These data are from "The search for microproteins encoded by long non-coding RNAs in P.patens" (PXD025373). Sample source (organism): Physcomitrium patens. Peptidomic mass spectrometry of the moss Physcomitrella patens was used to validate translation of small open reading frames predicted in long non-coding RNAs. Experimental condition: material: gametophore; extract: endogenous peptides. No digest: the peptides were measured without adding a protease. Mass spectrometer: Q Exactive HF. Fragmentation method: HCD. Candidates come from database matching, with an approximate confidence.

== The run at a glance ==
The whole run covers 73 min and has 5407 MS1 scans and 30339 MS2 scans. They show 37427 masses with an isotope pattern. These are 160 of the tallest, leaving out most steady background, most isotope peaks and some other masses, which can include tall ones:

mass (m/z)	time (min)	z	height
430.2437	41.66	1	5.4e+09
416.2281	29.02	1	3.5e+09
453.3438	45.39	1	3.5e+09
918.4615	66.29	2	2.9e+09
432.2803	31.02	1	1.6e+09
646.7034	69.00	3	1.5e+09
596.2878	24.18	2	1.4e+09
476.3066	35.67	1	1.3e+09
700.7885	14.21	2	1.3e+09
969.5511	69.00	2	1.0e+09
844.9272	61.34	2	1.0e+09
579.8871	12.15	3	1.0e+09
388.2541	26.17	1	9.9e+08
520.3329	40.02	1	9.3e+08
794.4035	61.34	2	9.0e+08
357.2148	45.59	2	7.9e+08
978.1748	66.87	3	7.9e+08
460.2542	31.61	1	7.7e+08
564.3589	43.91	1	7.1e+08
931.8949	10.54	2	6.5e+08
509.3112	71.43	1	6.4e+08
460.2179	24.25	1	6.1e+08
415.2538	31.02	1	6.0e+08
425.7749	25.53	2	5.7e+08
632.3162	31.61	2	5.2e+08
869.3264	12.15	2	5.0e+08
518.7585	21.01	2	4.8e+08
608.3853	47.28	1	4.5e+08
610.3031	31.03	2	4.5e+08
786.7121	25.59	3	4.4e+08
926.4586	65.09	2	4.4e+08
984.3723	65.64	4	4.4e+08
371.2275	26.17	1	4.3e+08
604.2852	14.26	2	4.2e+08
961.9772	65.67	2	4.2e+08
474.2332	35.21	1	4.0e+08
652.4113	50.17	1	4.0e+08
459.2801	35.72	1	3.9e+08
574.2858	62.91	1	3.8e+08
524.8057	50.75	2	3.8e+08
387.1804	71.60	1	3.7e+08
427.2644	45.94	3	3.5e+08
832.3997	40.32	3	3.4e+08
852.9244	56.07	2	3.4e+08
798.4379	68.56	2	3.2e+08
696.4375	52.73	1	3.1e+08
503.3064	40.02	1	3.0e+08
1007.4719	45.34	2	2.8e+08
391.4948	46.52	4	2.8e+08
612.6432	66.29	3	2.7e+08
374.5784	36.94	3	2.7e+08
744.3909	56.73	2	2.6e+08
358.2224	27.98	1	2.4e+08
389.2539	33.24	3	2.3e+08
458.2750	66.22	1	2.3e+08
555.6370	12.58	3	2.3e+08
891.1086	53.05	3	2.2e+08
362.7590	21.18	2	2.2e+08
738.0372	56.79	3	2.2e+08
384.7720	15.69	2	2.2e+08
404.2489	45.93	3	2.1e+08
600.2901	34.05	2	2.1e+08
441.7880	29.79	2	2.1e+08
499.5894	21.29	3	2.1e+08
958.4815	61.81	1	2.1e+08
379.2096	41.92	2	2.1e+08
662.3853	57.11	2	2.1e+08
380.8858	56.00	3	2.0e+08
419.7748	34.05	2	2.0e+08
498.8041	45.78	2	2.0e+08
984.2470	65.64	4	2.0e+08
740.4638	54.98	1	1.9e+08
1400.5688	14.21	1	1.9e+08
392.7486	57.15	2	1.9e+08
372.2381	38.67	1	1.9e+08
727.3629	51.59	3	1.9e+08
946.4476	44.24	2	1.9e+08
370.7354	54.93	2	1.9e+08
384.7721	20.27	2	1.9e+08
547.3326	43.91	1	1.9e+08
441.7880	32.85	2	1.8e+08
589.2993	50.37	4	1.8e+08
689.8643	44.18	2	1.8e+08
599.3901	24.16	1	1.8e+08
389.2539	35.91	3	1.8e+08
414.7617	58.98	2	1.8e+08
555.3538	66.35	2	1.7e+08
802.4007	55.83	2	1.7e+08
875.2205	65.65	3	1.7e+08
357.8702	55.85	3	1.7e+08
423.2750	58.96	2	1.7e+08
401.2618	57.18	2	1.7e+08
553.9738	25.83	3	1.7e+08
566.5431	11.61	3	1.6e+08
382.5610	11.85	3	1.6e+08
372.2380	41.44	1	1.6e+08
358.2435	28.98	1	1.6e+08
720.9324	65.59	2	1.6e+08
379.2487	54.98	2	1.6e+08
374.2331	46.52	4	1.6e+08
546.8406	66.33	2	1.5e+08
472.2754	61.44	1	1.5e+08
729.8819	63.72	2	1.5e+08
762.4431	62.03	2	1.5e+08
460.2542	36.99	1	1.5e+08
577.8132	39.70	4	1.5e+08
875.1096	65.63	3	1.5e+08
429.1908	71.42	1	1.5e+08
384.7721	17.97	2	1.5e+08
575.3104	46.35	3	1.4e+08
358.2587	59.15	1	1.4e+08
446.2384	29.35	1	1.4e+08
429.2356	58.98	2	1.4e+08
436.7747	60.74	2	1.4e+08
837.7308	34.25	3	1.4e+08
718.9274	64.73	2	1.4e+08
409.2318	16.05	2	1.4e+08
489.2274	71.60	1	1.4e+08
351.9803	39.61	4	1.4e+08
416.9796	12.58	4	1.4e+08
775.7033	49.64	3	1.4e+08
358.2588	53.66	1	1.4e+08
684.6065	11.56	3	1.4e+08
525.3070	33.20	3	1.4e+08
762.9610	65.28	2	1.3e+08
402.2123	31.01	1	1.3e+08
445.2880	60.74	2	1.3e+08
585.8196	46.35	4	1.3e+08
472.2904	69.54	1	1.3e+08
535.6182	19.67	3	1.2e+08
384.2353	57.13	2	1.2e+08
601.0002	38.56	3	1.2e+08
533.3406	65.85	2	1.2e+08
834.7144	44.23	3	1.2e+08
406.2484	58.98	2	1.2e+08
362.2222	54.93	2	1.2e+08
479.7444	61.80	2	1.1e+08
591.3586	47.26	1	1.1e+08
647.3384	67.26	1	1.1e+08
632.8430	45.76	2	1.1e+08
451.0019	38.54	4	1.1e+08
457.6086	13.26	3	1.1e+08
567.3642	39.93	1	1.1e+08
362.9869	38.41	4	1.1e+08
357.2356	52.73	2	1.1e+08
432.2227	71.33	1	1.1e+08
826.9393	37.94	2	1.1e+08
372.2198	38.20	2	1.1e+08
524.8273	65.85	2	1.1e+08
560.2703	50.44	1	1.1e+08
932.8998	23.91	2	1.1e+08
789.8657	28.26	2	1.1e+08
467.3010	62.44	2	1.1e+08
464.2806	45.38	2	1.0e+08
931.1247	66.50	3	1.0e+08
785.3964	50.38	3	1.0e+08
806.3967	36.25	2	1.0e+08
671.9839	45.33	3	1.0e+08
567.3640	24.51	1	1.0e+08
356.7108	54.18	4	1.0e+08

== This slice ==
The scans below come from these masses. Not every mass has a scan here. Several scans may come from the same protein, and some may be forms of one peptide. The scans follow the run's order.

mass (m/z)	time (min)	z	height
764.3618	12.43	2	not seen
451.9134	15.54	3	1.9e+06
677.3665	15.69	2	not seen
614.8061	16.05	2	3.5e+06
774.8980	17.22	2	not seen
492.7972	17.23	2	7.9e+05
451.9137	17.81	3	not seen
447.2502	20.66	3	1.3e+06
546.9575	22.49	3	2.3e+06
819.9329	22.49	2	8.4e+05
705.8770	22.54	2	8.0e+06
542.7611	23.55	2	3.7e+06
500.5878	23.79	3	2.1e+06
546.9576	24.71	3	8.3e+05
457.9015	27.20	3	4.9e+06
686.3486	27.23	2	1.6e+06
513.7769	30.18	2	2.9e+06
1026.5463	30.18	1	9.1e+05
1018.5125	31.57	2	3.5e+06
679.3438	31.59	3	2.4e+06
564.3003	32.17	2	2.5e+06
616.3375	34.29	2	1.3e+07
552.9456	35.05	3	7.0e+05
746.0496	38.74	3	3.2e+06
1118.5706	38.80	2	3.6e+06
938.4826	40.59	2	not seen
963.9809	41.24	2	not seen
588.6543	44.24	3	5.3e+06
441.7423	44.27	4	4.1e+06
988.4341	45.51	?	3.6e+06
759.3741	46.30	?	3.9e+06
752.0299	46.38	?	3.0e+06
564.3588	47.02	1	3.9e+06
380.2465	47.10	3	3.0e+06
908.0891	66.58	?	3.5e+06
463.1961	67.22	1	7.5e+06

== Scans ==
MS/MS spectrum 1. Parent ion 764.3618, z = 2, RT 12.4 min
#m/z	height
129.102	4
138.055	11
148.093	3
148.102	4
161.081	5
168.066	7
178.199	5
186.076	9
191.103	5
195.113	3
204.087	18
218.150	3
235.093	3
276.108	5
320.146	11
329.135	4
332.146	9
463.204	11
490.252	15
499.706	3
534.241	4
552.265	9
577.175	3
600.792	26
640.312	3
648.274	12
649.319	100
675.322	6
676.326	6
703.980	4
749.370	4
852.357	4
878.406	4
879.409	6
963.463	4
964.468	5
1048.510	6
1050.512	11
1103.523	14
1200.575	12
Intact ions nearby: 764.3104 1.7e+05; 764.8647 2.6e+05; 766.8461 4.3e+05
Match: ETPPPAADSKPTTTD
Chance of being right: 90%
Protein: Uncharacterized protein (LOC112275815, A9SVQ5)
Labelled peaks: 195.11 int(PP), 235.09 y2, 534.24 y5, 552.27 y11(2+), 600.79 y12(2+), 640.31 y13-H2O(2+), 649.32 y13(2+), 749.37 y7, 1103.52 y11, 1200.58 y12

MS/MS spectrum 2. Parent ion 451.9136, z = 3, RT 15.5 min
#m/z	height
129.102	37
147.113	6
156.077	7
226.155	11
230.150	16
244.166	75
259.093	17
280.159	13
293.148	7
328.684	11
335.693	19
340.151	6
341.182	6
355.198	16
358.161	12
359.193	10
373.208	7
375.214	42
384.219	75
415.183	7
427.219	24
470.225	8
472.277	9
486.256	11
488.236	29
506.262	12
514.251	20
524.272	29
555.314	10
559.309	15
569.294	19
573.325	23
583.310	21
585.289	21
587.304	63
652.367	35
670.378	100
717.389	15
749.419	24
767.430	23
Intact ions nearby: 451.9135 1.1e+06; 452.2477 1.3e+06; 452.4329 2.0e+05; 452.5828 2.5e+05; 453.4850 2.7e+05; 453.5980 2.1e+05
Match: TKEEVPPTVEPK
Chance of being right: 99%
Protein: Uncharacterized protein (LOC112275815, A9SVQ5)
Labelled peaks: 129.10 y1-H2O, 147.11 y1, 226.16 y2-H2O, 230.15 b2, 244.17 y2, 259.09 int(EE), 335.69 y6(2+), 340.15 int(EEV-H2O), 341.18 b3-H2O, 355.20 y3-H2O, 358.16 int(EEV), 359.19 b3, 373.21 y3, 375.21 y7-H2O(2+), 384.22 y7(2+), 427.22 int(PTVE), 470.23 b4-H2O, 472.28 y4, 486.26 int(KEEV), 488.24 b4, 524.27 int(PPTVE), 555.31 y5-H2O, 559.31 a5, 569.29 b5-H2O, 573.33 y5, 587.30 b5, 652.37 y6-H2O, 670.38 y6, 749.42 y7-H2O, 767.43 y7

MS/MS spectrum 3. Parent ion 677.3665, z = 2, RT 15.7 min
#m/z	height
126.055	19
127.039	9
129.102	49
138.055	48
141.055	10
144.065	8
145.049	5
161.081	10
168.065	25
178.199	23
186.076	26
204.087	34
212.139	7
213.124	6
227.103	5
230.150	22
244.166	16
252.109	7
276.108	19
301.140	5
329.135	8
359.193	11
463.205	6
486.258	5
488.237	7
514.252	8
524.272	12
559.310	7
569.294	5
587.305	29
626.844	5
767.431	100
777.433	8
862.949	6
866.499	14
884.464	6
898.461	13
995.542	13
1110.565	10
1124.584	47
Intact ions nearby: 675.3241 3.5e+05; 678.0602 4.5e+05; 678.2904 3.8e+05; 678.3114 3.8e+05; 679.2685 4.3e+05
Same neutral mass as scan 2, in a different charge state and at about the same time. Recurring here: that scan's b2, b3, b4, b5, y2 and y7.
Match: TKEEVPPTVEPK
Chance of being right: 99%
Protein: Uncharacterized protein (LOC112275815, A9SVQ5)
Labelled peaks: 129.10 y1-H2O, 212.14 b2-H2O, 213.12 b2-NH3, 227.10 int(EP), 230.15 b2, 244.17 y2, 359.19 b3, 486.26 int(KEEV), 488.24 b4, 524.27 int(PPTVE), 559.31 a5, 569.29 b5-H2O, 587.31 b5, 626.84 y11(2+), 767.43 y7, 866.50 y8, 995.54 y9, 1110.57 b10, 1124.58 y10

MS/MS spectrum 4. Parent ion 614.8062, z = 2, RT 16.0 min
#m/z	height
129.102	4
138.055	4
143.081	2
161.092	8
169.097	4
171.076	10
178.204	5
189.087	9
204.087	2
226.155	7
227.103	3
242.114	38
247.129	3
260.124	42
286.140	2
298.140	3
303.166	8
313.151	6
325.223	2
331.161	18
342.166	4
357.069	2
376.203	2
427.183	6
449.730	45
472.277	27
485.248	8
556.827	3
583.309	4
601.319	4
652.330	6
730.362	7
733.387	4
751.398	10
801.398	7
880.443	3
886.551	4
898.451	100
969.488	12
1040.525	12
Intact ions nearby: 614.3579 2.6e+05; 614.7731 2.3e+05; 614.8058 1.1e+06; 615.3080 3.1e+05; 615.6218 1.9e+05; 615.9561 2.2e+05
Match: TSAAPAEEPKVE
Chance of being right: 99%
Protein: Uncharacterized protein (LOC112275815, A9SVQ5)
Labelled peaks: 143.08 int(AA), 161.09 a2, 169.10 int(AP), 171.08 b2-H2O, 189.09 b2, 226.16 int(PK), 227.10 int(EP), 242.11 b3-H2O, 247.13 y2, 260.12 b3, 298.14 int(PAE), 303.17 a4, 313.15 b4-H2O, 325.22 int(PKV), 331.16 b4, 427.18 int(PAEE), 449.73 y8(2+), 472.28 y4, 485.25 y9(2+), 583.31 y5-H2O, 601.32 y5, 652.33 int(PAEEPK), 730.36 y6, 801.40 y7, 880.44 y8-H2O, 898.45 y8, 969.49 y9, 1040.53 y10

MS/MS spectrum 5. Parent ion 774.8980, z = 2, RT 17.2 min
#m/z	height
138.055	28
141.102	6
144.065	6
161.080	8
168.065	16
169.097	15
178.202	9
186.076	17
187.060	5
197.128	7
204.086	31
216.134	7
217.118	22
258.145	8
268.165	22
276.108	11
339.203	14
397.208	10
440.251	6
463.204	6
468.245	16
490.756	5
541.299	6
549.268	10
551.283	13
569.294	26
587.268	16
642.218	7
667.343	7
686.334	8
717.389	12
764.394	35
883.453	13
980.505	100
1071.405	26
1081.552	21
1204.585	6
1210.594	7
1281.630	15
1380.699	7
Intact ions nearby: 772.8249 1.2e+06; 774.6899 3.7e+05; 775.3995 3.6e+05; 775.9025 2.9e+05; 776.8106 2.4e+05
Match: APVAETPPPAADSKPT
Chance of being right: 99%
Protein: Uncharacterized protein (LOC112275815, A9SVQ5)
Labelled peaks: 141.10 a2, 169.10 b2, 197.13 int(PV), 216.13 int(SK), 217.12 y2, 268.17 b3, 339.20 b4, 397.21 int(PVAE), 440.25 a5, 468.25 b5, 490.76 y10(2+), 541.30 a6, 549.27 int(PPPAAD), 551.28 b6-H2O, 569.29 b6, 883.45 y9, 980.51 y10, 1081.55 y11, 1204.59 b13, 1210.59 y12, 1281.63 y13, 1380.70 y14

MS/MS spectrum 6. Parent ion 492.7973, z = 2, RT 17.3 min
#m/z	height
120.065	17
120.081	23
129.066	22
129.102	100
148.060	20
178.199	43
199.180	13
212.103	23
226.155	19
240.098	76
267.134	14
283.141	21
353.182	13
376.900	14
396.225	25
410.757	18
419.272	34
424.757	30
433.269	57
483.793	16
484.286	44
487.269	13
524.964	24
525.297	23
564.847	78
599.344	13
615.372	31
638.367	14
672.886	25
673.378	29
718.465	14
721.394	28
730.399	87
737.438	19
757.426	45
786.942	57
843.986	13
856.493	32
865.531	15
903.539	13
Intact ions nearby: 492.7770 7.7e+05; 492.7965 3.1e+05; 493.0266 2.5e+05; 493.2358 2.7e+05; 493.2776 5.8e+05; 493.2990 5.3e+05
Match: KVKKSFFT
Chance of being right: 70%
Protein: Uncharacterized protein (LOC112275815, A9SVQ5), if the peptide is right
Labelled peaks: 120.07 y1, 120.08 imm F, 267.13 y2, 424.76 b7-NH3(2+), 433.27 b7(2+), 483.79 prec-H2O(2+), 484.29 prec-NH3(2+), 718.47 b6, 757.43 y6, 856.49 y7, 865.53 b7

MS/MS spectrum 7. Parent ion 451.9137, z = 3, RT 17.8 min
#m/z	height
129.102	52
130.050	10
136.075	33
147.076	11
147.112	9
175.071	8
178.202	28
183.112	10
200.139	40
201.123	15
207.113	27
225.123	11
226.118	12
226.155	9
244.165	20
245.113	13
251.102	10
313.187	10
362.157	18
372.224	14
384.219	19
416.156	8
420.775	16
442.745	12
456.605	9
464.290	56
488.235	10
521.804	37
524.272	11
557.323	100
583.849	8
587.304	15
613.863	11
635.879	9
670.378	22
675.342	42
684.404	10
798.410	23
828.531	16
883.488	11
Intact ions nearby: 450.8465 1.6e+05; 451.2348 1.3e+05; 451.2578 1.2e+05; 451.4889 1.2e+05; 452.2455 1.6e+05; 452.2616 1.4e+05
The same precursor as scan 2, but 2 min later. The peaks in common include that scan's b4, b5, y1, y2, y6 and y7(2+).
Match: TKEEVPPTVEPK
Chance of being right: 90%
Protein: Uncharacterized protein (LOC112275815, A9SVQ5)
Labelled peaks: 129.10 y1-H2O, 147.11 y1, 226.16 y2-H2O, 244.17 y2, 384.22 y7(2+), 488.24 b4, 587.30 b5, 670.38 y6

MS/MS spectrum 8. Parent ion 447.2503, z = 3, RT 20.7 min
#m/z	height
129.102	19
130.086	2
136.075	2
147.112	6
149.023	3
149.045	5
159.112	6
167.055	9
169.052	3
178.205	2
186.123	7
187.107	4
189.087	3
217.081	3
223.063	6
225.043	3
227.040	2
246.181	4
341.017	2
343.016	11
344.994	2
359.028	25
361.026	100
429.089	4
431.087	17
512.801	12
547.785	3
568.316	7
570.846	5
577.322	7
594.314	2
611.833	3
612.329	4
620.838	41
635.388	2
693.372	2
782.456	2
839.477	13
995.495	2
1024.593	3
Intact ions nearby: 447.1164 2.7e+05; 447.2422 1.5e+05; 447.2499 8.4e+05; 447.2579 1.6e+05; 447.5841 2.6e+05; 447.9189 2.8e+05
Match: VSEGKGFFNKVK
Chance of being right: 99%
Protein: Uncharacterized protein (LOC112275815, A9SVQ5)
Labelled peaks: 129.10 y1-H2O, 130.09 y1-NH3, 147.11 y1, 159.11 a2, 187.11 b2, 246.18 y2, 512.80 y9(2+), 547.79 b10(2+), 568.32 y10-H2O(2+), 577.32 y10(2+), 611.83 y11-H2O(2+), 612.33 y11-NH3(2+), 620.84 y11(2+), 635.39 y5, 782.46 y6, 839.48 y7, 1024.59 y9

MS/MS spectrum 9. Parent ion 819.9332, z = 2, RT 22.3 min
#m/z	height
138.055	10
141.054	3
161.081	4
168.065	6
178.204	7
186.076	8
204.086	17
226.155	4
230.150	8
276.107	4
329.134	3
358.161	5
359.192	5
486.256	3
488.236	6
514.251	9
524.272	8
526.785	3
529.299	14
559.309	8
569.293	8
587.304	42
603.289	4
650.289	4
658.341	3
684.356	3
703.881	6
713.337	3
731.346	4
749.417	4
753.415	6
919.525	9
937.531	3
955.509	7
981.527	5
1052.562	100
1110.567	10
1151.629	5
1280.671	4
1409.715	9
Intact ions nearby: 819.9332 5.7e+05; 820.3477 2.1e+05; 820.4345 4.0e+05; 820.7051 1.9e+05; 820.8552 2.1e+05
Against scan 7, the neutral mass is about 285.13 Da heavier. The peaks in common include that scan's b4 and b5. Shifted by that mass, divided by the ion's charge: that scan's y2 to 529.30 (y5 here), y6 to 955.51 (y9 here), y7(2+) to 526.79 (y10(2+) here).
Match: TKEEVPPTVEPKAVD
Chance of being right: 99%
Protein: Uncharacterized protein (LOC112275815, A9SVQ5)
Labelled peaks: 226.16 int(PK), 230.15 b2, 358.16 int(EEV), 359.19 b3, 486.26 int(KEEV), 488.24 b4, 524.27 int(PPTVE), 526.79 y10(2+), 529.30 y5, 559.31 a5, 569.29 b5-H2O, 587.30 b5, 658.34 y6, 684.36 b6, 703.88 b13(2+), 753.42 b14(2+), 955.51 y9, 981.53 b9, 1052.56 y10, 1110.57 b10, 1151.63 y11, 1280.67 y12, 1409.72 y13

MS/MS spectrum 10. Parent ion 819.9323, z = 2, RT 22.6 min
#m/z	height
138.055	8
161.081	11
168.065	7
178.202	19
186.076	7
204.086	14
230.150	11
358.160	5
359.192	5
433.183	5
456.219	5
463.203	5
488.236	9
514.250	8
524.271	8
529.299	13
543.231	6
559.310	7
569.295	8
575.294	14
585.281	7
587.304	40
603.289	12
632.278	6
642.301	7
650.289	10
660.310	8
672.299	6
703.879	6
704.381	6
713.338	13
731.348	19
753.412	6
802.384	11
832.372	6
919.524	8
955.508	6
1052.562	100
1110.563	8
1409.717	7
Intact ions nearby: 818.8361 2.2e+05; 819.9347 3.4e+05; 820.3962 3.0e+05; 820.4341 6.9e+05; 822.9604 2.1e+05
Same precursor as scan 9 and at about the same time. Recurring here: scan 9's b5, b10, b13(2+), b14(2+), y5, y9, y10 and y13.
Match: TKEEVPPTVEPKAVD
Chance of being right: 99%
Protein: Uncharacterized protein (LOC112275815, A9SVQ5)
Labelled peaks: 230.15 b2, 358.16 int(EEV), 359.19 b3, 488.24 b4, 524.27 int(PPTVE), 529.30 y5, 559.31 a5, 569.30 b5-H2O, 587.30 b5, 703.88 b13(2+), 704.38 b13(2+)+i, 753.41 b14(2+), 955.51 y9, 1052.56 y10, 1110.56 b10, 1409.72 y13

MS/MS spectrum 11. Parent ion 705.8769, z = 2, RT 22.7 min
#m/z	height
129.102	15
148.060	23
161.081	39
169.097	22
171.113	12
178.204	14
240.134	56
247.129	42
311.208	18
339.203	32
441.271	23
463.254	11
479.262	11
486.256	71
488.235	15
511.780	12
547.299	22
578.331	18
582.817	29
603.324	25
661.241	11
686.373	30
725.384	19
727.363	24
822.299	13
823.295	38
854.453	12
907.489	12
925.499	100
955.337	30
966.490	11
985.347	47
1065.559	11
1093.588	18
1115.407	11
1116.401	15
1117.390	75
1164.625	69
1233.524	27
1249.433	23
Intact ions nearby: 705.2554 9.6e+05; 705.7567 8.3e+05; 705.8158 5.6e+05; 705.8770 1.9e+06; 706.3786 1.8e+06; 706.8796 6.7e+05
Match: VVKTEEPAAPAAVE
Chance of being right: 99%
Protein: Uncharacterized protein (LOC112275815, A9SVQ5)
Labelled peaks: 148.06 y1, 169.10 int(PA), 171.11 int(AV), 240.13 int(PAA), 247.13 y2, 339.20 int(PAAV), 463.25 b9(2+), 479.26 int(PAAPAA), 486.26 y5, 488.24 int(KTEE), 511.78 b10(2+), 547.30 b11(2+), 582.82 b12(2+), 686.37 b6, 725.38 y8, 907.49 b9-H2O, 925.50 b9, 1093.59 b11, 1164.63 b12

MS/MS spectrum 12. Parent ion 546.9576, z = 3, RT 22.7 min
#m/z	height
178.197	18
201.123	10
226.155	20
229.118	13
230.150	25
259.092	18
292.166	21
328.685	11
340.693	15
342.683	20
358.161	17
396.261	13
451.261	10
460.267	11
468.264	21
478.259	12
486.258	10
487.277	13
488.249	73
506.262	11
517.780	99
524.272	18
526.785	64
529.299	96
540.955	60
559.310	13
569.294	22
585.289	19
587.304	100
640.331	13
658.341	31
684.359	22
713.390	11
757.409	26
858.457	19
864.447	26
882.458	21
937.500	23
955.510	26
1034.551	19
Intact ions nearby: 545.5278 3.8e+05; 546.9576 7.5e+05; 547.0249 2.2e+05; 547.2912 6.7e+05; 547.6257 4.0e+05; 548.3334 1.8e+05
Same neutral mass as scan 9, in a different charge state and at about the same time. Shared peaks include scan 9's b2, b5, b6, y5, y6, y9 and y10(2+).
Match: TKEEVPPTVEPKAVD
Chance of being right: 99%
Protein: Uncharacterized protein (LOC112275815, A9SVQ5)
Labelled peaks: 201.12 int(TV), 226.16 int(PK), 229.12 int(EV), 230.15 b2, 259.09 int(EE), 342.68 b6(2+), 358.16 int(EEV), 396.26 int(PKAV), 478.26 y9(2+), 486.26 int(KEEV), 517.78 y10-H2O(2+), 524.27 int(PPTVE), 526.79 y10(2+), 529.30 y5, 540.96 prec-H2O(3+), 559.31 a5, 569.29 b5-H2O, 587.30 b5, 640.33 y6-H2O, 658.34 y6, 684.36 b6, 757.41 y7, 858.46 y8, 864.45 b8-H2O, 882.46 b8, 937.50 y9-H2O, 955.51 y9, 1034.55 y10-H2O

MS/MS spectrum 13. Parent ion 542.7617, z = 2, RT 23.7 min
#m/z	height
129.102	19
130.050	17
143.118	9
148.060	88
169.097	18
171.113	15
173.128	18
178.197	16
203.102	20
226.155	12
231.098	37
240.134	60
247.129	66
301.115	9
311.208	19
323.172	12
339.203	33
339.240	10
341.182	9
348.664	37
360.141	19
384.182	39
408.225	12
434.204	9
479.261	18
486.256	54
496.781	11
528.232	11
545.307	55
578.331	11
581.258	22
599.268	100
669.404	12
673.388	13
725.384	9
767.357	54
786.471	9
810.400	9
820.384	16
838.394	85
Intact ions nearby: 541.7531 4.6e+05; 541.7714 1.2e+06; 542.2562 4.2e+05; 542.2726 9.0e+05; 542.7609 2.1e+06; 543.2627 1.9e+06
Compared with scan 11, this peptide measures about 326.23 Da lighter. The peaks in common include that scan's y1, y2, y5 and y8. Moved by the same mass: that scan's b6 to 360.14 (b3 here), b9 to 599.27 (b6 here), b11 to 767.36 (b8 here), b12 to 838.39 (b9 here).
Match: TEEPAAPAAVE
Chance of being right: 99%
Protein: Uncharacterized protein (LOC112275815, A9SVQ5)
Labelled peaks: 130.05 y1-H2O, 143.12 int(AV-CO), 148.06 y1, 169.10 int(PA), 171.11 int(AV), 203.10 a2, 231.10 b2, 240.13 int(PAA), 247.13 y2, 339.20 int(PAAV), 360.14 b3, 408.23 int(PAAPA), 479.26 int(PAAPAA), 486.26 y5, 528.23 b5, 581.26 b6-H2O, 599.27 b6, 725.38 y8, 767.36 b8, 810.40 a9, 820.38 b9-H2O, 838.39 b9

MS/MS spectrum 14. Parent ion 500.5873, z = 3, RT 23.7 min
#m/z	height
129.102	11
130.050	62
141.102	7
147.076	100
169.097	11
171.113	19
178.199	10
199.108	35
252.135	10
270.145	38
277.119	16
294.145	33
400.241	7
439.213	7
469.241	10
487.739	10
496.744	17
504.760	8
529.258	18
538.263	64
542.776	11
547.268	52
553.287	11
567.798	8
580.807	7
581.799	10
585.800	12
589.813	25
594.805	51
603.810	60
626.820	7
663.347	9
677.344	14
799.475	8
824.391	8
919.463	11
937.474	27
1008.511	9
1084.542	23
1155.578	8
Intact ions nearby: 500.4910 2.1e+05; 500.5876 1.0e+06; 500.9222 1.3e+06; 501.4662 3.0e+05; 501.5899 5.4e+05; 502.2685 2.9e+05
Match: TPAPAKSDHSTLFQ
Chance of being right: 90%
Protein: Uncharacterized protein (LOC112275815, A9SVQ5)
Labelled peaks: 130.05 y1-NH3, 141.10 int(PA-CO), 147.08 y1, 169.10 int(PA), 171.11 a2, 199.11 b2, 252.14 b3-H2O, 270.15 b3, 277.12 y2-NH3, 294.15 y2, 487.74 b10-H2O(2+), 496.74 b10(2+), 538.26 b11-H2O(2+), 547.27 b11(2+), 594.81 b12-H2O(2+), 603.81 b12(2+), 677.34 b13(2+)

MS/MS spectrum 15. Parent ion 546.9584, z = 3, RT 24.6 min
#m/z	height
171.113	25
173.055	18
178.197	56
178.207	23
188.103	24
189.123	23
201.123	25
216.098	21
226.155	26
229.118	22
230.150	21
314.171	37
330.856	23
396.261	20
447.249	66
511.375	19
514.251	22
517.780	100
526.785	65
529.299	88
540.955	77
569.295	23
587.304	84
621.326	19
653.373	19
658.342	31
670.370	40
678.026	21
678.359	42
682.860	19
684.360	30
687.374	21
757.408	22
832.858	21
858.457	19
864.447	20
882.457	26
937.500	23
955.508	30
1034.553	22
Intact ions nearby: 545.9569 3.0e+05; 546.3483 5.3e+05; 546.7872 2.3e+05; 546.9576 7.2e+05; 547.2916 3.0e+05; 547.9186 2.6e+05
The same neutral mass as scan 9, at another charge, but 2 min later. The peaks in common include scan 9's b2, b5, b6, y5, y6, y9 and y10(2+).
Match: TKEEVPPTVEPKAVD
Chance of being right: 99%
Protein: Uncharacterized protein (LOC112275815, A9SVQ5)
Labelled peaks: 171.11 int(AV), 201.12 int(TV), 226.16 int(PK), 229.12 int(EV), 230.15 b2, 396.26 int(PKAV), 517.78 y10-H2O(2+), 526.79 y10(2+), 529.30 y5, 540.96 prec-H2O(3+), 569.30 b5-H2O, 587.30 b5, 621.33 int(PPTVEP), 658.34 y6, 684.36 b6, 757.41 y7, 858.46 y8, 864.45 b8-H2O, 882.46 b8, 937.50 y9-H2O, 955.51 y9, 1034.55 y10-H2O

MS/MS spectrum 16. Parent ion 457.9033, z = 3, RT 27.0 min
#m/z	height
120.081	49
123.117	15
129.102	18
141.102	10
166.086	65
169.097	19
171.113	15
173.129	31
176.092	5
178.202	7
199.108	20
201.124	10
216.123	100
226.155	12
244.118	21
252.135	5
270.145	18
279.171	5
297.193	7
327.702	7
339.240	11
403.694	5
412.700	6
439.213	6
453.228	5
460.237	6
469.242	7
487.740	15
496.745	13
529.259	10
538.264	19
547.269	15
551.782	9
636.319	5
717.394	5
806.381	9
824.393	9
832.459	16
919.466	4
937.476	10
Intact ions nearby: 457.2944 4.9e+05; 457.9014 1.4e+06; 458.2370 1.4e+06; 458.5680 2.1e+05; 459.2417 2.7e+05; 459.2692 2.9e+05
Relative to scan 14, this peptide measures about 128.05 Da lighter. Shared peaks include that scan's b2, b3, b10(2+) and b11(2+).
Match: TPAPAKSDHSTLF
Chance of being right: 99%
Protein: Uncharacterized protein (LOC112275815, A9SVQ5)
Labelled peaks: 120.08 imm F, 141.10 int(PA-CO), 166.09 y1, 169.10 int(PA), 171.11 a2, 199.11 b2, 252.14 b3-H2O, 270.15 b3, 279.17 y2, 297.19 int(PAK), 453.23 b9(2+), 487.74 b10-H2O(2+), 496.75 b10(2+), 538.26 b11-H2O(2+), 547.27 b11(2+), 551.78 y10(2+)

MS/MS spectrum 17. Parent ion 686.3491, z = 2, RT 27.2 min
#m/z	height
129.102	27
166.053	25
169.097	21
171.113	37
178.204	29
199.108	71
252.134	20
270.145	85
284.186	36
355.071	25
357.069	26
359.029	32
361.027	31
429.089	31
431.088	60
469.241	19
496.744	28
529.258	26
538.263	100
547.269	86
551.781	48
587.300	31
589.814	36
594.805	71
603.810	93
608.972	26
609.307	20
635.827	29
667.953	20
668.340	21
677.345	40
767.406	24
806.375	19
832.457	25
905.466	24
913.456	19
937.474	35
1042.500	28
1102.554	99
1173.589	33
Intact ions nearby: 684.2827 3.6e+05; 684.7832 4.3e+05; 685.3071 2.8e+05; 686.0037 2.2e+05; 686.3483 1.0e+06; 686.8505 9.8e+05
The same neutral mass as scan 16, in a different charge state and at about the same time. Recurring here: scan 16's b2, b3, b10(2+), b11(2+) and y10(2+).
Match: TPAPAKSDHSTLF
Chance of being right: 99%
Protein: Uncharacterized protein (LOC112275815, A9SVQ5)
Labelled peaks: 169.10 int(PA), 171.11 a2, 199.11 b2, 252.13 b3-H2O, 270.15 b3, 496.74 b10(2+), 538.26 b11-H2O(2+), 547.27 b11(2+), 551.78 y10(2+), 587.30 y11(2+), 594.81 b12-H2O(2+), 603.81 b12(2+), 635.83 y12(2+), 677.35 prec-H2O(2+), 806.38 y7, 1102.55 y10, 1173.59 y11

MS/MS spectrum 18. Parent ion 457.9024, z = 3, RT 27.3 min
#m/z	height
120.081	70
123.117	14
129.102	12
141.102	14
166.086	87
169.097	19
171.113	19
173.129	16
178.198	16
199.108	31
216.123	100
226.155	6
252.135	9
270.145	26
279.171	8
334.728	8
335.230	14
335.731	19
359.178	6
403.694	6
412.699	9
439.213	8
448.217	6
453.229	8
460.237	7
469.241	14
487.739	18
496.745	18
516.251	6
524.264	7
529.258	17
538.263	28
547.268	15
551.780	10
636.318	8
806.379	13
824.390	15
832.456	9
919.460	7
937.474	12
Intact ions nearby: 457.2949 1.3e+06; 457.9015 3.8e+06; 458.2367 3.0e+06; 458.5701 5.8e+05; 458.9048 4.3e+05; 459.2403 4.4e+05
The same neutral mass as scan 17, in a different charge state and at about the same time. The peaks in common include that scan's b2, b3, b10(2+), b11(2+) and y10(2+).
Match: TPAPAKSDHSTLF
Chance of being right: 99%
Protein: Uncharacterized protein (LOC112275815, A9SVQ5)
Labelled peaks: 120.08 imm F, 141.10 int(PA-CO), 166.09 y1, 169.10 int(PA), 171.11 a2, 199.11 b2, 252.14 b3-H2O, 270.15 b3, 279.17 y2, 453.23 b9(2+), 487.74 b10-H2O(2+), 496.75 b10(2+), 538.26 b11-H2O(2+), 547.27 b11(2+), 551.78 y10(2+)

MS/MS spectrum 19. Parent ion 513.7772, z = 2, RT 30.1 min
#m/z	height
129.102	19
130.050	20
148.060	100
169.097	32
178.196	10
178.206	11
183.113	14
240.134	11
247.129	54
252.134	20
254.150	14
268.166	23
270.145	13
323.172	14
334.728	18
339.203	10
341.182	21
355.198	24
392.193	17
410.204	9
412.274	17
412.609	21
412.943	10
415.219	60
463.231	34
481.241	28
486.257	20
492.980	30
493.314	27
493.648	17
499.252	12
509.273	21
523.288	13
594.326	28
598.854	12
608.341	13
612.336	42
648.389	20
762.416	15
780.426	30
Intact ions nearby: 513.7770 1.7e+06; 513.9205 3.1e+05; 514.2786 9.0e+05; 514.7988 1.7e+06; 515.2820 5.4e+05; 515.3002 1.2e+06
Match: ISAPATAPAVE
Chance of being right: 90%
Protein: Uncharacterized protein (LOC112275815, A9SVQ5)
Labelled peaks: 130.05 y1-H2O, 148.06 y1, 169.10 int(AP), 183.11 b2-H2O, 240.13 int(APA), 247.13 y2, 252.13 int(PAT-H2O), 254.15 b3-H2O, 268.17 int(PAV), 270.15 int(PAT), 339.20 int(APAV), 341.18 int(APAT), 415.22 y4, 486.26 y5, 509.27 int(PATAPA), 523.29 b6-H2O, 594.33 b7-H2O, 612.34 b7, 762.42 b9-H2O, 780.43 b9

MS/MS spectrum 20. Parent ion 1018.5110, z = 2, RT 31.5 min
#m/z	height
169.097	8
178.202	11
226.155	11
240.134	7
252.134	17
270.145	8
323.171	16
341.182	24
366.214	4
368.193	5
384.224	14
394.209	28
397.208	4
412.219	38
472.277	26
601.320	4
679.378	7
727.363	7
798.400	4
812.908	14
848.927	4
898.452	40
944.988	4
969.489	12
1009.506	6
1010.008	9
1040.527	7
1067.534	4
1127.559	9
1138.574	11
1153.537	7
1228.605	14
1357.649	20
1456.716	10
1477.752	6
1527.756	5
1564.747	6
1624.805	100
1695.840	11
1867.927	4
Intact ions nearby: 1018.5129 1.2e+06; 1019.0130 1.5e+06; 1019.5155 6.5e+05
Compared with scan 4, the neutral mass is about 807.41 Da heavier. Recurring here: scan 4's y4, y5, y8, y9 and y10. Shifted by that mass: scan 4's b3 to 1067.53 (b12 here), b4 to 1138.57 (b13 here).
Match: APATAPAVETSAAPAEEPKVE
Chance of being right: 99%
Protein: Uncharacterized protein (LOC112275815, A9SVQ5)
Labelled peaks: 169.10 b2, 226.16 int(PK), 240.13 b3, 252.13 int(PAT-H2O), 270.15 int(PAT), 323.17 b4-H2O, 341.18 b4, 384.22 a5, 394.21 b5-H2O, 397.21 int(PAVE), 412.22 b5, 472.28 y4, 601.32 y5, 679.38 b8, 812.91 y16(2+), 898.45 y8, 944.99 b20(2+), 969.49 y9, 1009.51 prec-H2O(2+), 1010.01 prec-NH3(2+), 1040.53 y10, 1067.53 b12, 1127.56 y11, 1138.57 b13, 1228.61 y12, 1357.65 y13, 1456.72 y14, 1527.76 y15, 1564.75 b17, 1624.81 y16, 1695.84 y17, 1867.93 y19

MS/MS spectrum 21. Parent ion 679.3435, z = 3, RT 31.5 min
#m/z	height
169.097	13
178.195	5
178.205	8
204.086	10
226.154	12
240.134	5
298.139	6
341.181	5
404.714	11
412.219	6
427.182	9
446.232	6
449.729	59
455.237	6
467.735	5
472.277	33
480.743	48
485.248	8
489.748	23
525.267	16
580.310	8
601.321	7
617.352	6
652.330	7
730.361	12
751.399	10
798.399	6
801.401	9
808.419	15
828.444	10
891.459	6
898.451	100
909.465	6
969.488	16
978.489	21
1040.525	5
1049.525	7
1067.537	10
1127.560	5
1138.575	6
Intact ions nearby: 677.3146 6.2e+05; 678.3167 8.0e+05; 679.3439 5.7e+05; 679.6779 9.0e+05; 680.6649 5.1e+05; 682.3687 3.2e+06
The same neutral mass as scan 20, in a different charge state and at about the same time. Recurring here: scan 20's b12, b13, y4, y5, y8, y9, y10 and y11.
Match: APATAPAVETSAAPAEEPKVE
Chance of being right: 99%
Protein: Uncharacterized protein (LOC112275815, A9SVQ5)
Labelled peaks: 169.10 b2, 226.15 int(PK), 240.13 b3, 298.14 int(PAE), 341.18 b4, 412.22 b5, 427.18 int(PAEE), 449.73 y8(2+), 472.28 y4, 485.25 y9(2+), 580.31 b7, 601.32 y5, 652.33 int(PAEEPK), 730.36 y6, 801.40 y7, 808.42 b9, 891.46 b10-H2O, 898.45 y8, 909.47 b10, 969.49 y9, 978.49 b11-H2O, 1040.53 y10, 1049.53 b12-H2O, 1067.54 b12, 1127.56 y11, 1138.58 b13

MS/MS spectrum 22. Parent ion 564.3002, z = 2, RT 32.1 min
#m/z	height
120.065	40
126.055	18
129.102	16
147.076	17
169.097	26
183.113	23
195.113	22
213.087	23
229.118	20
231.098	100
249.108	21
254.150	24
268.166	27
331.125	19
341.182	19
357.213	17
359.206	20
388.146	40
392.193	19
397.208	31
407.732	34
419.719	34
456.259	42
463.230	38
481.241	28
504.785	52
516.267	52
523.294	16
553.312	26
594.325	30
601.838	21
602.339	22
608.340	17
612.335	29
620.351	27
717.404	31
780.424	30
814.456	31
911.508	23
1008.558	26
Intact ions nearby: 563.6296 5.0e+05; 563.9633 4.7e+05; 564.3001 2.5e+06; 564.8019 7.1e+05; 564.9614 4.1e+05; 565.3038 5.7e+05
Compared with scan 19, the neutral mass is about 101.05 Da heavier. The peaks in common include that scan's b7 and b9. Moved by the same mass: that scan's y1 to 249.11 (y2 here), y4 to 516.27 (y5 here).
Match: ISAPATAPAVET
Chance of being right: 90%
Protein: Uncharacterized protein (LOC112275815, A9SVQ5)
Labelled peaks: 120.07 y1, 183.11 b2-H2O, 231.10 y2-H2O, 249.11 y2, 254.15 b3-H2O, 268.17 int(PAV), 341.18 int(APAT), 397.21 int(PAVE), 516.27 y5, 594.33 b7-H2O, 612.34 b7, 780.42 b9

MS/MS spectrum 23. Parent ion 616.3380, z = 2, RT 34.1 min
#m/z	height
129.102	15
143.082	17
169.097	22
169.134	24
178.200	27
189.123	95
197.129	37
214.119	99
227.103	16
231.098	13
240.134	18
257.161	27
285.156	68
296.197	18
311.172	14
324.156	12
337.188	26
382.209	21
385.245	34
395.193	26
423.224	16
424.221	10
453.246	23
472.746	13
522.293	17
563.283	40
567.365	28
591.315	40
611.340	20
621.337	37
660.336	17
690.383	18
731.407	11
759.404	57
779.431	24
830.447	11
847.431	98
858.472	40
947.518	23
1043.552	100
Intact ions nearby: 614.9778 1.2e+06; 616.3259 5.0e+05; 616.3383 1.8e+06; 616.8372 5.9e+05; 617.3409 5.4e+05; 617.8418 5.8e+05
Match: AAAAPAPAPEPVVA
Chance of being right: 99%
Protein: Uncharacterized protein (LOC112275815, A9SVQ5)
Labelled peaks: 143.08 b2, 169.10 int(AP), 169.13 int(PV-CO), 189.12 y2, 197.13 int(PV), 214.12 b3, 227.10 int(PE), 240.13 int(AAP), 257.16 a4, 285.16 b4, 296.20 int(PVV), 311.17 int(AAAP), 324.16 int(PEP), 337.19 int(APAP), 382.21 b5, 385.25 y4, 395.19 int(PAPE), 423.22 int(PEPV), 453.25 b6, 522.29 int(PEPVV), 563.28 int(PAPAPE), 591.32 int(PAPEPV), 611.34 y6, 621.34 b8, 779.43 y8, 847.43 b10, 947.52 y10, 1043.55 b12

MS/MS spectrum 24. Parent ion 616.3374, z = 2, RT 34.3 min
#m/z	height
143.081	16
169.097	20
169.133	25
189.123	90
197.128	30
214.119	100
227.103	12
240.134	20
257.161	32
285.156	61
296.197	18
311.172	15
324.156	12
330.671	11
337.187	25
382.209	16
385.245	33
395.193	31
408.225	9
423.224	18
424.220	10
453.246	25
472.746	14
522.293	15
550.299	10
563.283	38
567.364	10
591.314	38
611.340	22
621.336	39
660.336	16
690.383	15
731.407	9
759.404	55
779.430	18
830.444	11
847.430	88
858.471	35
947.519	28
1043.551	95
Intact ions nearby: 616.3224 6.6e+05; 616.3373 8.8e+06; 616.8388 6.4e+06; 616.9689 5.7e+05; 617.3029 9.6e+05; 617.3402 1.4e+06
Same precursor as scan 23 and at about the same time. Recurring here: that scan's b8, b10, b12, y2, y4, y6, y8 and y10.
Match: AAAAPAPAPEPVVA
Chance of being right: 99%
Protein: Uncharacterized protein (LOC112275815, A9SVQ5)
Labelled peaks: 143.08 b2, 169.10 int(AP), 169.13 int(PV-CO), 189.12 y2, 197.13 int(PV), 214.12 b3, 227.10 int(PE), 240.13 int(AAP), 257.16 a4, 285.16 b4, 296.20 int(PVV), 311.17 int(AAAP), 324.16 int(PEP), 337.19 int(APAP), 382.21 b5, 385.25 y4, 395.19 int(PAPE), 423.22 int(PEPV), 453.25 b6, 522.29 int(PEPVV), 550.30 b7, 563.28 int(PAPAPE), 591.31 int(PAPEPV), 611.34 y6, 621.34 b8, 779.43 y8, 847.43 b10, 947.52 y10, 1043.55 b12

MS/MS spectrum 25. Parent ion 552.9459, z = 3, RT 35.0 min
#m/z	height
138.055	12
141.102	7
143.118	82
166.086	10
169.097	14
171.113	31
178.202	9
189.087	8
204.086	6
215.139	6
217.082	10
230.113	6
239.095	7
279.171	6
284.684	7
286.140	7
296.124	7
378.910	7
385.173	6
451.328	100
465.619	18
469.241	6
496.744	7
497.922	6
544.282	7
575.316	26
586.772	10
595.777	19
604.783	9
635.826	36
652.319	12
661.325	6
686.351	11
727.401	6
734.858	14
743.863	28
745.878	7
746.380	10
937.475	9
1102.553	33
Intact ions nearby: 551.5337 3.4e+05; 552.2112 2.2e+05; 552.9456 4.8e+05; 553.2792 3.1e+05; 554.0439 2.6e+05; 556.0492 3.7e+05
Compared with scan 17, this peptide measures about 285.13 Da heavier. Recurring here: scan 17's y10 and y12(2+). Moved by the same mass, divided by the ion's charge: that scan's b12(2+) to 746.38 (b15(2+) here).
Match: AVDTPAPAKSDHSTLF
Chance of being right: 90%
Protein: Uncharacterized protein (LOC112275815, A9SVQ5)
Labelled peaks: 141.10 int(PA-CO), 143.12 a2, 166.09 y1, 169.10 int(PA), 171.11 b2, 189.09 int(ST), 215.14 int(TL), 217.08 int(DT), 279.17 y2, 286.14 b3, 385.17 int(DTPA), 635.83 y12(2+), 686.35 y13(2+), 734.86 y14-H2O(2+), 743.86 y14(2+), 746.38 b15(2+), 1102.55 y10

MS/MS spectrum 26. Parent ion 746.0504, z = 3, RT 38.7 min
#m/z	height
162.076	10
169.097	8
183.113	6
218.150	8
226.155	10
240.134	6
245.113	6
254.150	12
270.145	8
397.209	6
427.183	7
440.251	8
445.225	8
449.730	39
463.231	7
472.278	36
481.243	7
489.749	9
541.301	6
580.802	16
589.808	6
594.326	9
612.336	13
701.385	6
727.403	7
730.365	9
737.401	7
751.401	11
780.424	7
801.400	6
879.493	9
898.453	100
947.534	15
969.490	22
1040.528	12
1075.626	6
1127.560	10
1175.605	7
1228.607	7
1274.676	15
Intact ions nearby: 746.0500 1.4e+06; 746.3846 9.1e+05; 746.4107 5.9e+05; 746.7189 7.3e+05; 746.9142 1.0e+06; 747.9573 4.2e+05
Against scan 21, this peptide measures about 200.12 Da heavier. Recurring here: that scan's y4, y6, y7, y8, y8(2+), y9, y10 and y11. Moved by the same mass: scan 21's b3 to 440.25 (b5 here), b4 to 541.30 (b6 here), b5 to 612.34 (b7 here), b7 to 780.42 (b9 here).
Match: ISAPATAPAVETSAAPAEEPKVE
Chance of being right: 99%
Protein: Uncharacterized protein (LOC112275815, A9SVQ5)
Labelled peaks: 169.10 int(AP), 183.11 b2-H2O, 226.16 int(PK), 240.13 int(APA), 254.15 b3-H2O, 270.15 int(PAT), 397.21 int(PAVE), 427.18 int(PAEE), 440.25 b5, 449.73 y8(2+), 472.28 y4, 541.30 b6, 594.33 b7-H2O, 612.34 b7, 730.37 y6, 780.42 b9, 801.40 y7, 879.49 b10, 898.45 y8, 969.49 y9, 1040.53 y10, 1127.56 y11, 1228.61 y12
Likely co-fragmented peptide: SSIEKGVNFVNVKA (2+, m/z 746.41): 218.15 y2, 701.39 b7, 947.53 y9, 1075.63 y10, 1175.61 b11, 1274.68 b12

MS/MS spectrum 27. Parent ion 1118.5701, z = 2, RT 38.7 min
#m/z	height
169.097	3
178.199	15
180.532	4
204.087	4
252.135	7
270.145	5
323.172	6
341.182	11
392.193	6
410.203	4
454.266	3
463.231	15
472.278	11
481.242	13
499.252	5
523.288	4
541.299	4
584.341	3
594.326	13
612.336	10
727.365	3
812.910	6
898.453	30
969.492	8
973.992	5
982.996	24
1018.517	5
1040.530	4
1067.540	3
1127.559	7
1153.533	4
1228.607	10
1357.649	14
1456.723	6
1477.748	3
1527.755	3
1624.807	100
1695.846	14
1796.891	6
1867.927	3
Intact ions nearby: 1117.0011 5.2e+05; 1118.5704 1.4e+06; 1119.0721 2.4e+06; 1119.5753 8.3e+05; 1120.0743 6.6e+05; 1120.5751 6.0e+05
The same neutral mass as scan 26, in a different charge state and at about the same time. Recurring here: that scan's b6, b7, y4, y8, y9, y10, y11 and y12.
Match: ISAPATAPAVETSAAPAEEPKVE
Chance of being right: 99%
Protein: Uncharacterized protein (LOC112275815, A9SVQ5)
Labelled peaks: 169.10 int(AP), 252.14 int(PAT-H2O), 270.15 int(PAT), 341.18 int(APAT), 454.27 y4-H2O, 472.28 y4, 523.29 b6-H2O, 541.30 b6, 584.34 a7, 594.33 b7-H2O, 612.34 b7, 812.91 y16(2+), 898.45 y8, 969.49 y9, 973.99 y20-H2O(2+), 983.00 y20(2+), 1018.52 y21(2+), 1040.53 y10, 1127.56 y11, 1228.61 y12, 1357.65 y13, 1456.72 y14, 1527.76 y15, 1624.81 y16, 1695.85 y17, 1796.89 y18, 1867.93 y19

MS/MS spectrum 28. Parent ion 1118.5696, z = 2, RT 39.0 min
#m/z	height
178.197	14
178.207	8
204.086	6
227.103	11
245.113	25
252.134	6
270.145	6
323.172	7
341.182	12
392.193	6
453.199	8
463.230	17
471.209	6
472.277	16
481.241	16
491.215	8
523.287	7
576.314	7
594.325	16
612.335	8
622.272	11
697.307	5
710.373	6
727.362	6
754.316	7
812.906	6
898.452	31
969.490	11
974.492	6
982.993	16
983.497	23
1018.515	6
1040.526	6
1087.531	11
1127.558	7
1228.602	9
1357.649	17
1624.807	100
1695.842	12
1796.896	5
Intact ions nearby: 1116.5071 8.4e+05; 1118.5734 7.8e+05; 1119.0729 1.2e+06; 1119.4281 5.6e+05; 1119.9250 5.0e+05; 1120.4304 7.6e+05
Same precursor as scan 27 and at about the same time. Recurring here: that scan's y12, y13, y16, y16(2+), y17, y18, y20(2+) and y21(2+).
Match: ISAPATAPAVETSAAPAEEPKVE
Chance of being right: 99%
Protein: Uncharacterized protein (LOC112275815, A9SVQ5)
Labelled peaks: 227.10 int(EP), 252.13 int(PAT-H2O), 270.15 int(PAT), 341.18 int(APAT), 472.28 y4, 523.29 b6-H2O, 594.33 b7-H2O, 612.34 b7, 812.91 y16(2+), 898.45 y8, 969.49 y9, 982.99 y20(2+), 983.50 y20(2+)+i, 1018.52 y21(2+), 1040.53 y10, 1127.56 y11, 1228.60 y12, 1357.65 y13, 1624.81 y16, 1695.84 y17, 1796.90 y18

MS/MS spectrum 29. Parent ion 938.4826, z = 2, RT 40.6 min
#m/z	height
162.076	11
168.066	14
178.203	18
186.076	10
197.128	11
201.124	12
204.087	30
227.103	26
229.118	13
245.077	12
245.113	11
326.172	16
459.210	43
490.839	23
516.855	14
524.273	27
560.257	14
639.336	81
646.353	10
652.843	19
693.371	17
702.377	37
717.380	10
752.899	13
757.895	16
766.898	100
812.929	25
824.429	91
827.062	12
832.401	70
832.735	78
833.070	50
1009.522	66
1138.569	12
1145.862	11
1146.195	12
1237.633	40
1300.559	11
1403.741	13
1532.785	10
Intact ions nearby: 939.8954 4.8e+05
Match: VEPPVETKEEVPPTVEP
Chance of being right: 90%
Protein: Uncharacterized protein (LOC112275815, A9SVQ5)
Labelled peaks: 197.13 int(PV), 201.12 a2, 227.10 y2-H2O, 229.12 b2, 245.11 y2, 326.17 b3, 524.27 y5-H2O, 639.34 y6, 757.90 b14-H2O(2+), 766.90 b14(2+), 824.43 y15(2+), 1009.52 b9, 1138.57 b10, 1237.63 b11, 1532.79 b14

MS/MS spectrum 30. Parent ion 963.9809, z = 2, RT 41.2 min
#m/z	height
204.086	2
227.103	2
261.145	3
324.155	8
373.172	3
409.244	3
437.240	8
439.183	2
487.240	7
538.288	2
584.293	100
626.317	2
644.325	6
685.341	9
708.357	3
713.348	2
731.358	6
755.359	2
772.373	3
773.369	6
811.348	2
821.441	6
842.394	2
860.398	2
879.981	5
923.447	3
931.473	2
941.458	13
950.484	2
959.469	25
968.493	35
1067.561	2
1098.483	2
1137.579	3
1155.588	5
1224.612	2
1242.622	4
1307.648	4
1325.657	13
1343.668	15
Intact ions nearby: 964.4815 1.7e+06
Match: EVSKEAESVPVSTPPEIE
Chance of being right: 99%
Protein: Uncharacterized protein (LOC112275815, A9SVQ5)
Labelled peaks: 227.10 int(PE), 261.15 y2, 324.16 int(PPE), 437.24 int(PPEI), 487.24 y4, 584.29 y5, 626.32 b6-H2O, 644.33 b6, 685.34 y6, 755.36 b7-H2O, 772.37 y7, 773.37 b7, 842.39 b8-H2O, 860.40 b8, 931.47 a9, 941.46 b9-H2O, 950.48 y9-H2O, 959.47 b9, 968.49 y9, 1067.56 y10, 1137.58 b11-H2O, 1155.59 b11, 1224.61 b12-H2O, 1242.62 b12, 1325.66 b13-H2O, 1343.67 b13

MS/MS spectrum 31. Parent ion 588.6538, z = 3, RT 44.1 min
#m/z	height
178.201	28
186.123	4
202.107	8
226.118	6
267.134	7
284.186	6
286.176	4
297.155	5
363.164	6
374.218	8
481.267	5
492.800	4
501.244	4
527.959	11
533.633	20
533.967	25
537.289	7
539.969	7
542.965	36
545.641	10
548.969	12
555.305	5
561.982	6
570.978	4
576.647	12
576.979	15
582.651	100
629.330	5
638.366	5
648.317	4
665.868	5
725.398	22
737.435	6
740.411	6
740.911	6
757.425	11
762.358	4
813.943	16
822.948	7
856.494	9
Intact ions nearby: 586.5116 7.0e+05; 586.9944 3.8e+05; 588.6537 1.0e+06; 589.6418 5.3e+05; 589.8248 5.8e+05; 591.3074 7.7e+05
Match: EGKGFFNKVKKSFFT
Chance of being right: 99%
Protein: Uncharacterized protein (LOC112275815, A9SVQ5)
Labelled peaks: 186.12 int(GK), 267.13 y2, 297.16 b3-H2O, 492.80 y8(2+), 545.64 y14(3+), 582.65 prec-H2O(3+), 629.33 y5, 648.32 b6-H2O, 725.40 y12(2+), 757.43 y6, 762.36 b7-H2O, 813.94 b14-H2O(2+), 822.95 b14(2+), 856.49 y7

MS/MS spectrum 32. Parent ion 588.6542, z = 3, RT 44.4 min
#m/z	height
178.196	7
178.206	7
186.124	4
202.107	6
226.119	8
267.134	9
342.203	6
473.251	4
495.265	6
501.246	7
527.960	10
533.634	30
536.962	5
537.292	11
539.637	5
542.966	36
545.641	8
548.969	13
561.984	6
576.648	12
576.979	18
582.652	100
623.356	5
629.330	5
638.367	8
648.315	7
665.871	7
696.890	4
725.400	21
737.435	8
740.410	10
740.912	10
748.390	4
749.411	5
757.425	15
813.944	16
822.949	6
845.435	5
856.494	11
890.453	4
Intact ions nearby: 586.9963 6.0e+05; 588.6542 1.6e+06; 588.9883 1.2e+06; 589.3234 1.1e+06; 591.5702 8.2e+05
Same precursor as scan 31 and at about the same time. The peaks in common include that scan's b14(2+), y2, y5, y6, y7, y12(2+) and y14(3+).
Match: EGKGFFNKVKKSFFT
Chance of being right: 99%
Protein: Uncharacterized protein (LOC112275815, A9SVQ5)
Labelled peaks: 186.12 int(GK), 267.13 y2, 495.27 b9-H2O(2+), 501.25 b5-H2O, 545.64 y14(3+), 582.65 prec-H2O(3+), 623.36 y10(2+), 629.33 y5, 648.32 b6-H2O, 696.89 y11(2+), 725.40 y12(2+), 749.41 b13(2+), 757.43 y6, 813.94 b14-H2O(2+), 822.95 b14(2+), 856.49 y7, 890.45 b8-H2O

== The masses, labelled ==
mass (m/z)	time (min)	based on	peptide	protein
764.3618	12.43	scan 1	ETPPPAADSKPTTTD	Uncharacterized protein (A9SVQ5)
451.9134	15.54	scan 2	TKEEVPPTVEPK	Uncharacterized protein (A9SVQ5)
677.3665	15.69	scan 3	TKEEVPPTVEPK	Uncharacterized protein (A9SVQ5)
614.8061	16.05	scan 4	TSAAPAEEPKVE	Uncharacterized protein (A9SVQ5)
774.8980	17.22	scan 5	APVAETPPPAADSKPT	Uncharacterized protein (A9SVQ5)
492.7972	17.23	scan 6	KVKKSFFT (uncertain)	Uncharacterized protein (A9SVQ5), if the peptide is right
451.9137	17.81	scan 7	TKEEVPPTVEPK	Uncharacterized protein (A9SVQ5)
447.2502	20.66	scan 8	VSEGKGFFNKVK	Uncharacterized protein (A9SVQ5)
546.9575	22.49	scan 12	TKEEVPPTVEPKAVD	Uncharacterized protein (A9SVQ5)
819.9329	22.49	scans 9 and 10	TKEEVPPTVEPKAVD	Uncharacterized protein (A9SVQ5)
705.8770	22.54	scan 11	VVKTEEPAAPAAVE	Uncharacterized protein (A9SVQ5)
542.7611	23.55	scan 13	TEEPAAPAAVE	Uncharacterized protein (A9SVQ5)
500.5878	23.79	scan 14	TPAPAKSDHSTLFQ	Uncharacterized protein (A9SVQ5)
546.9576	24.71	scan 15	TKEEVPPTVEPKAVD	Uncharacterized protein (A9SVQ5)
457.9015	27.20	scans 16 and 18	TPAPAKSDHSTLF	Uncharacterized protein (A9SVQ5)
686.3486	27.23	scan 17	TPAPAKSDHSTLF	Uncharacterized protein (A9SVQ5)
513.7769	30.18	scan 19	ISAPATAPAVE	Uncharacterized protein (A9SVQ5)
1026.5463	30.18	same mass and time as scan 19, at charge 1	ISAPATAPAVE	Uncharacterized protein (A9SVQ5)
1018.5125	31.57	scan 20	APATAPAVETSAAPAEEPKVE	Uncharacterized protein (A9SVQ5)
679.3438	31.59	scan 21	APATAPAVETSAAPAEEPKVE	Uncharacterized protein (A9SVQ5)
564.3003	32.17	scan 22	ISAPATAPAVET	Uncharacterized protein (A9SVQ5)
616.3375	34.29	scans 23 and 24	AAAAPAPAPEPVVA	Uncharacterized protein (A9SVQ5)
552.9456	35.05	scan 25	AVDTPAPAKSDHSTLF	Uncharacterized protein (A9SVQ5)
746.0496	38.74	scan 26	ISAPATAPAVETSAAPAEEPKVE	Uncharacterized protein (A9SVQ5)
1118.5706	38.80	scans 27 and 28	ISAPATAPAVETSAAPAEEPKVE	Uncharacterized protein (A9SVQ5)
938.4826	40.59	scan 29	VEPPVETKEEVPPTVEP	Uncharacterized protein (A9SVQ5)
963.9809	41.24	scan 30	EVSKEAESVPVSTPPEIE	Uncharacterized protein (A9SVQ5)
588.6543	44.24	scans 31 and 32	EGKGFFNKVKKSFFT	Uncharacterized protein (A9SVQ5)
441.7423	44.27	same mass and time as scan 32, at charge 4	EGKGFFNKVKKSFFT	Uncharacterized protein (A9SVQ5)
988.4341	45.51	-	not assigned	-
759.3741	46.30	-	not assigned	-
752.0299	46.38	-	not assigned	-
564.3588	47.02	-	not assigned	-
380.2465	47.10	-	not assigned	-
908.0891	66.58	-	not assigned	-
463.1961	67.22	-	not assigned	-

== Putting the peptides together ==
- Scans 1, 2, 3, 4, 5, 7, 8, 9, 10, 11, 12, 13, 14, 15, 16, 17, 18, 19, 20, 21, 22, 23, 24, 25, 26, 27, 28, 29, 30, 31 and 32: 19 peptides of Uncharacterized protein (LOC112275815, A9SVQ5). These scans cover residues 55-91, 93-127, 156-169, 178-196, 202-218 and 245-262 of its 365 residues. Scan 6 may belong here too.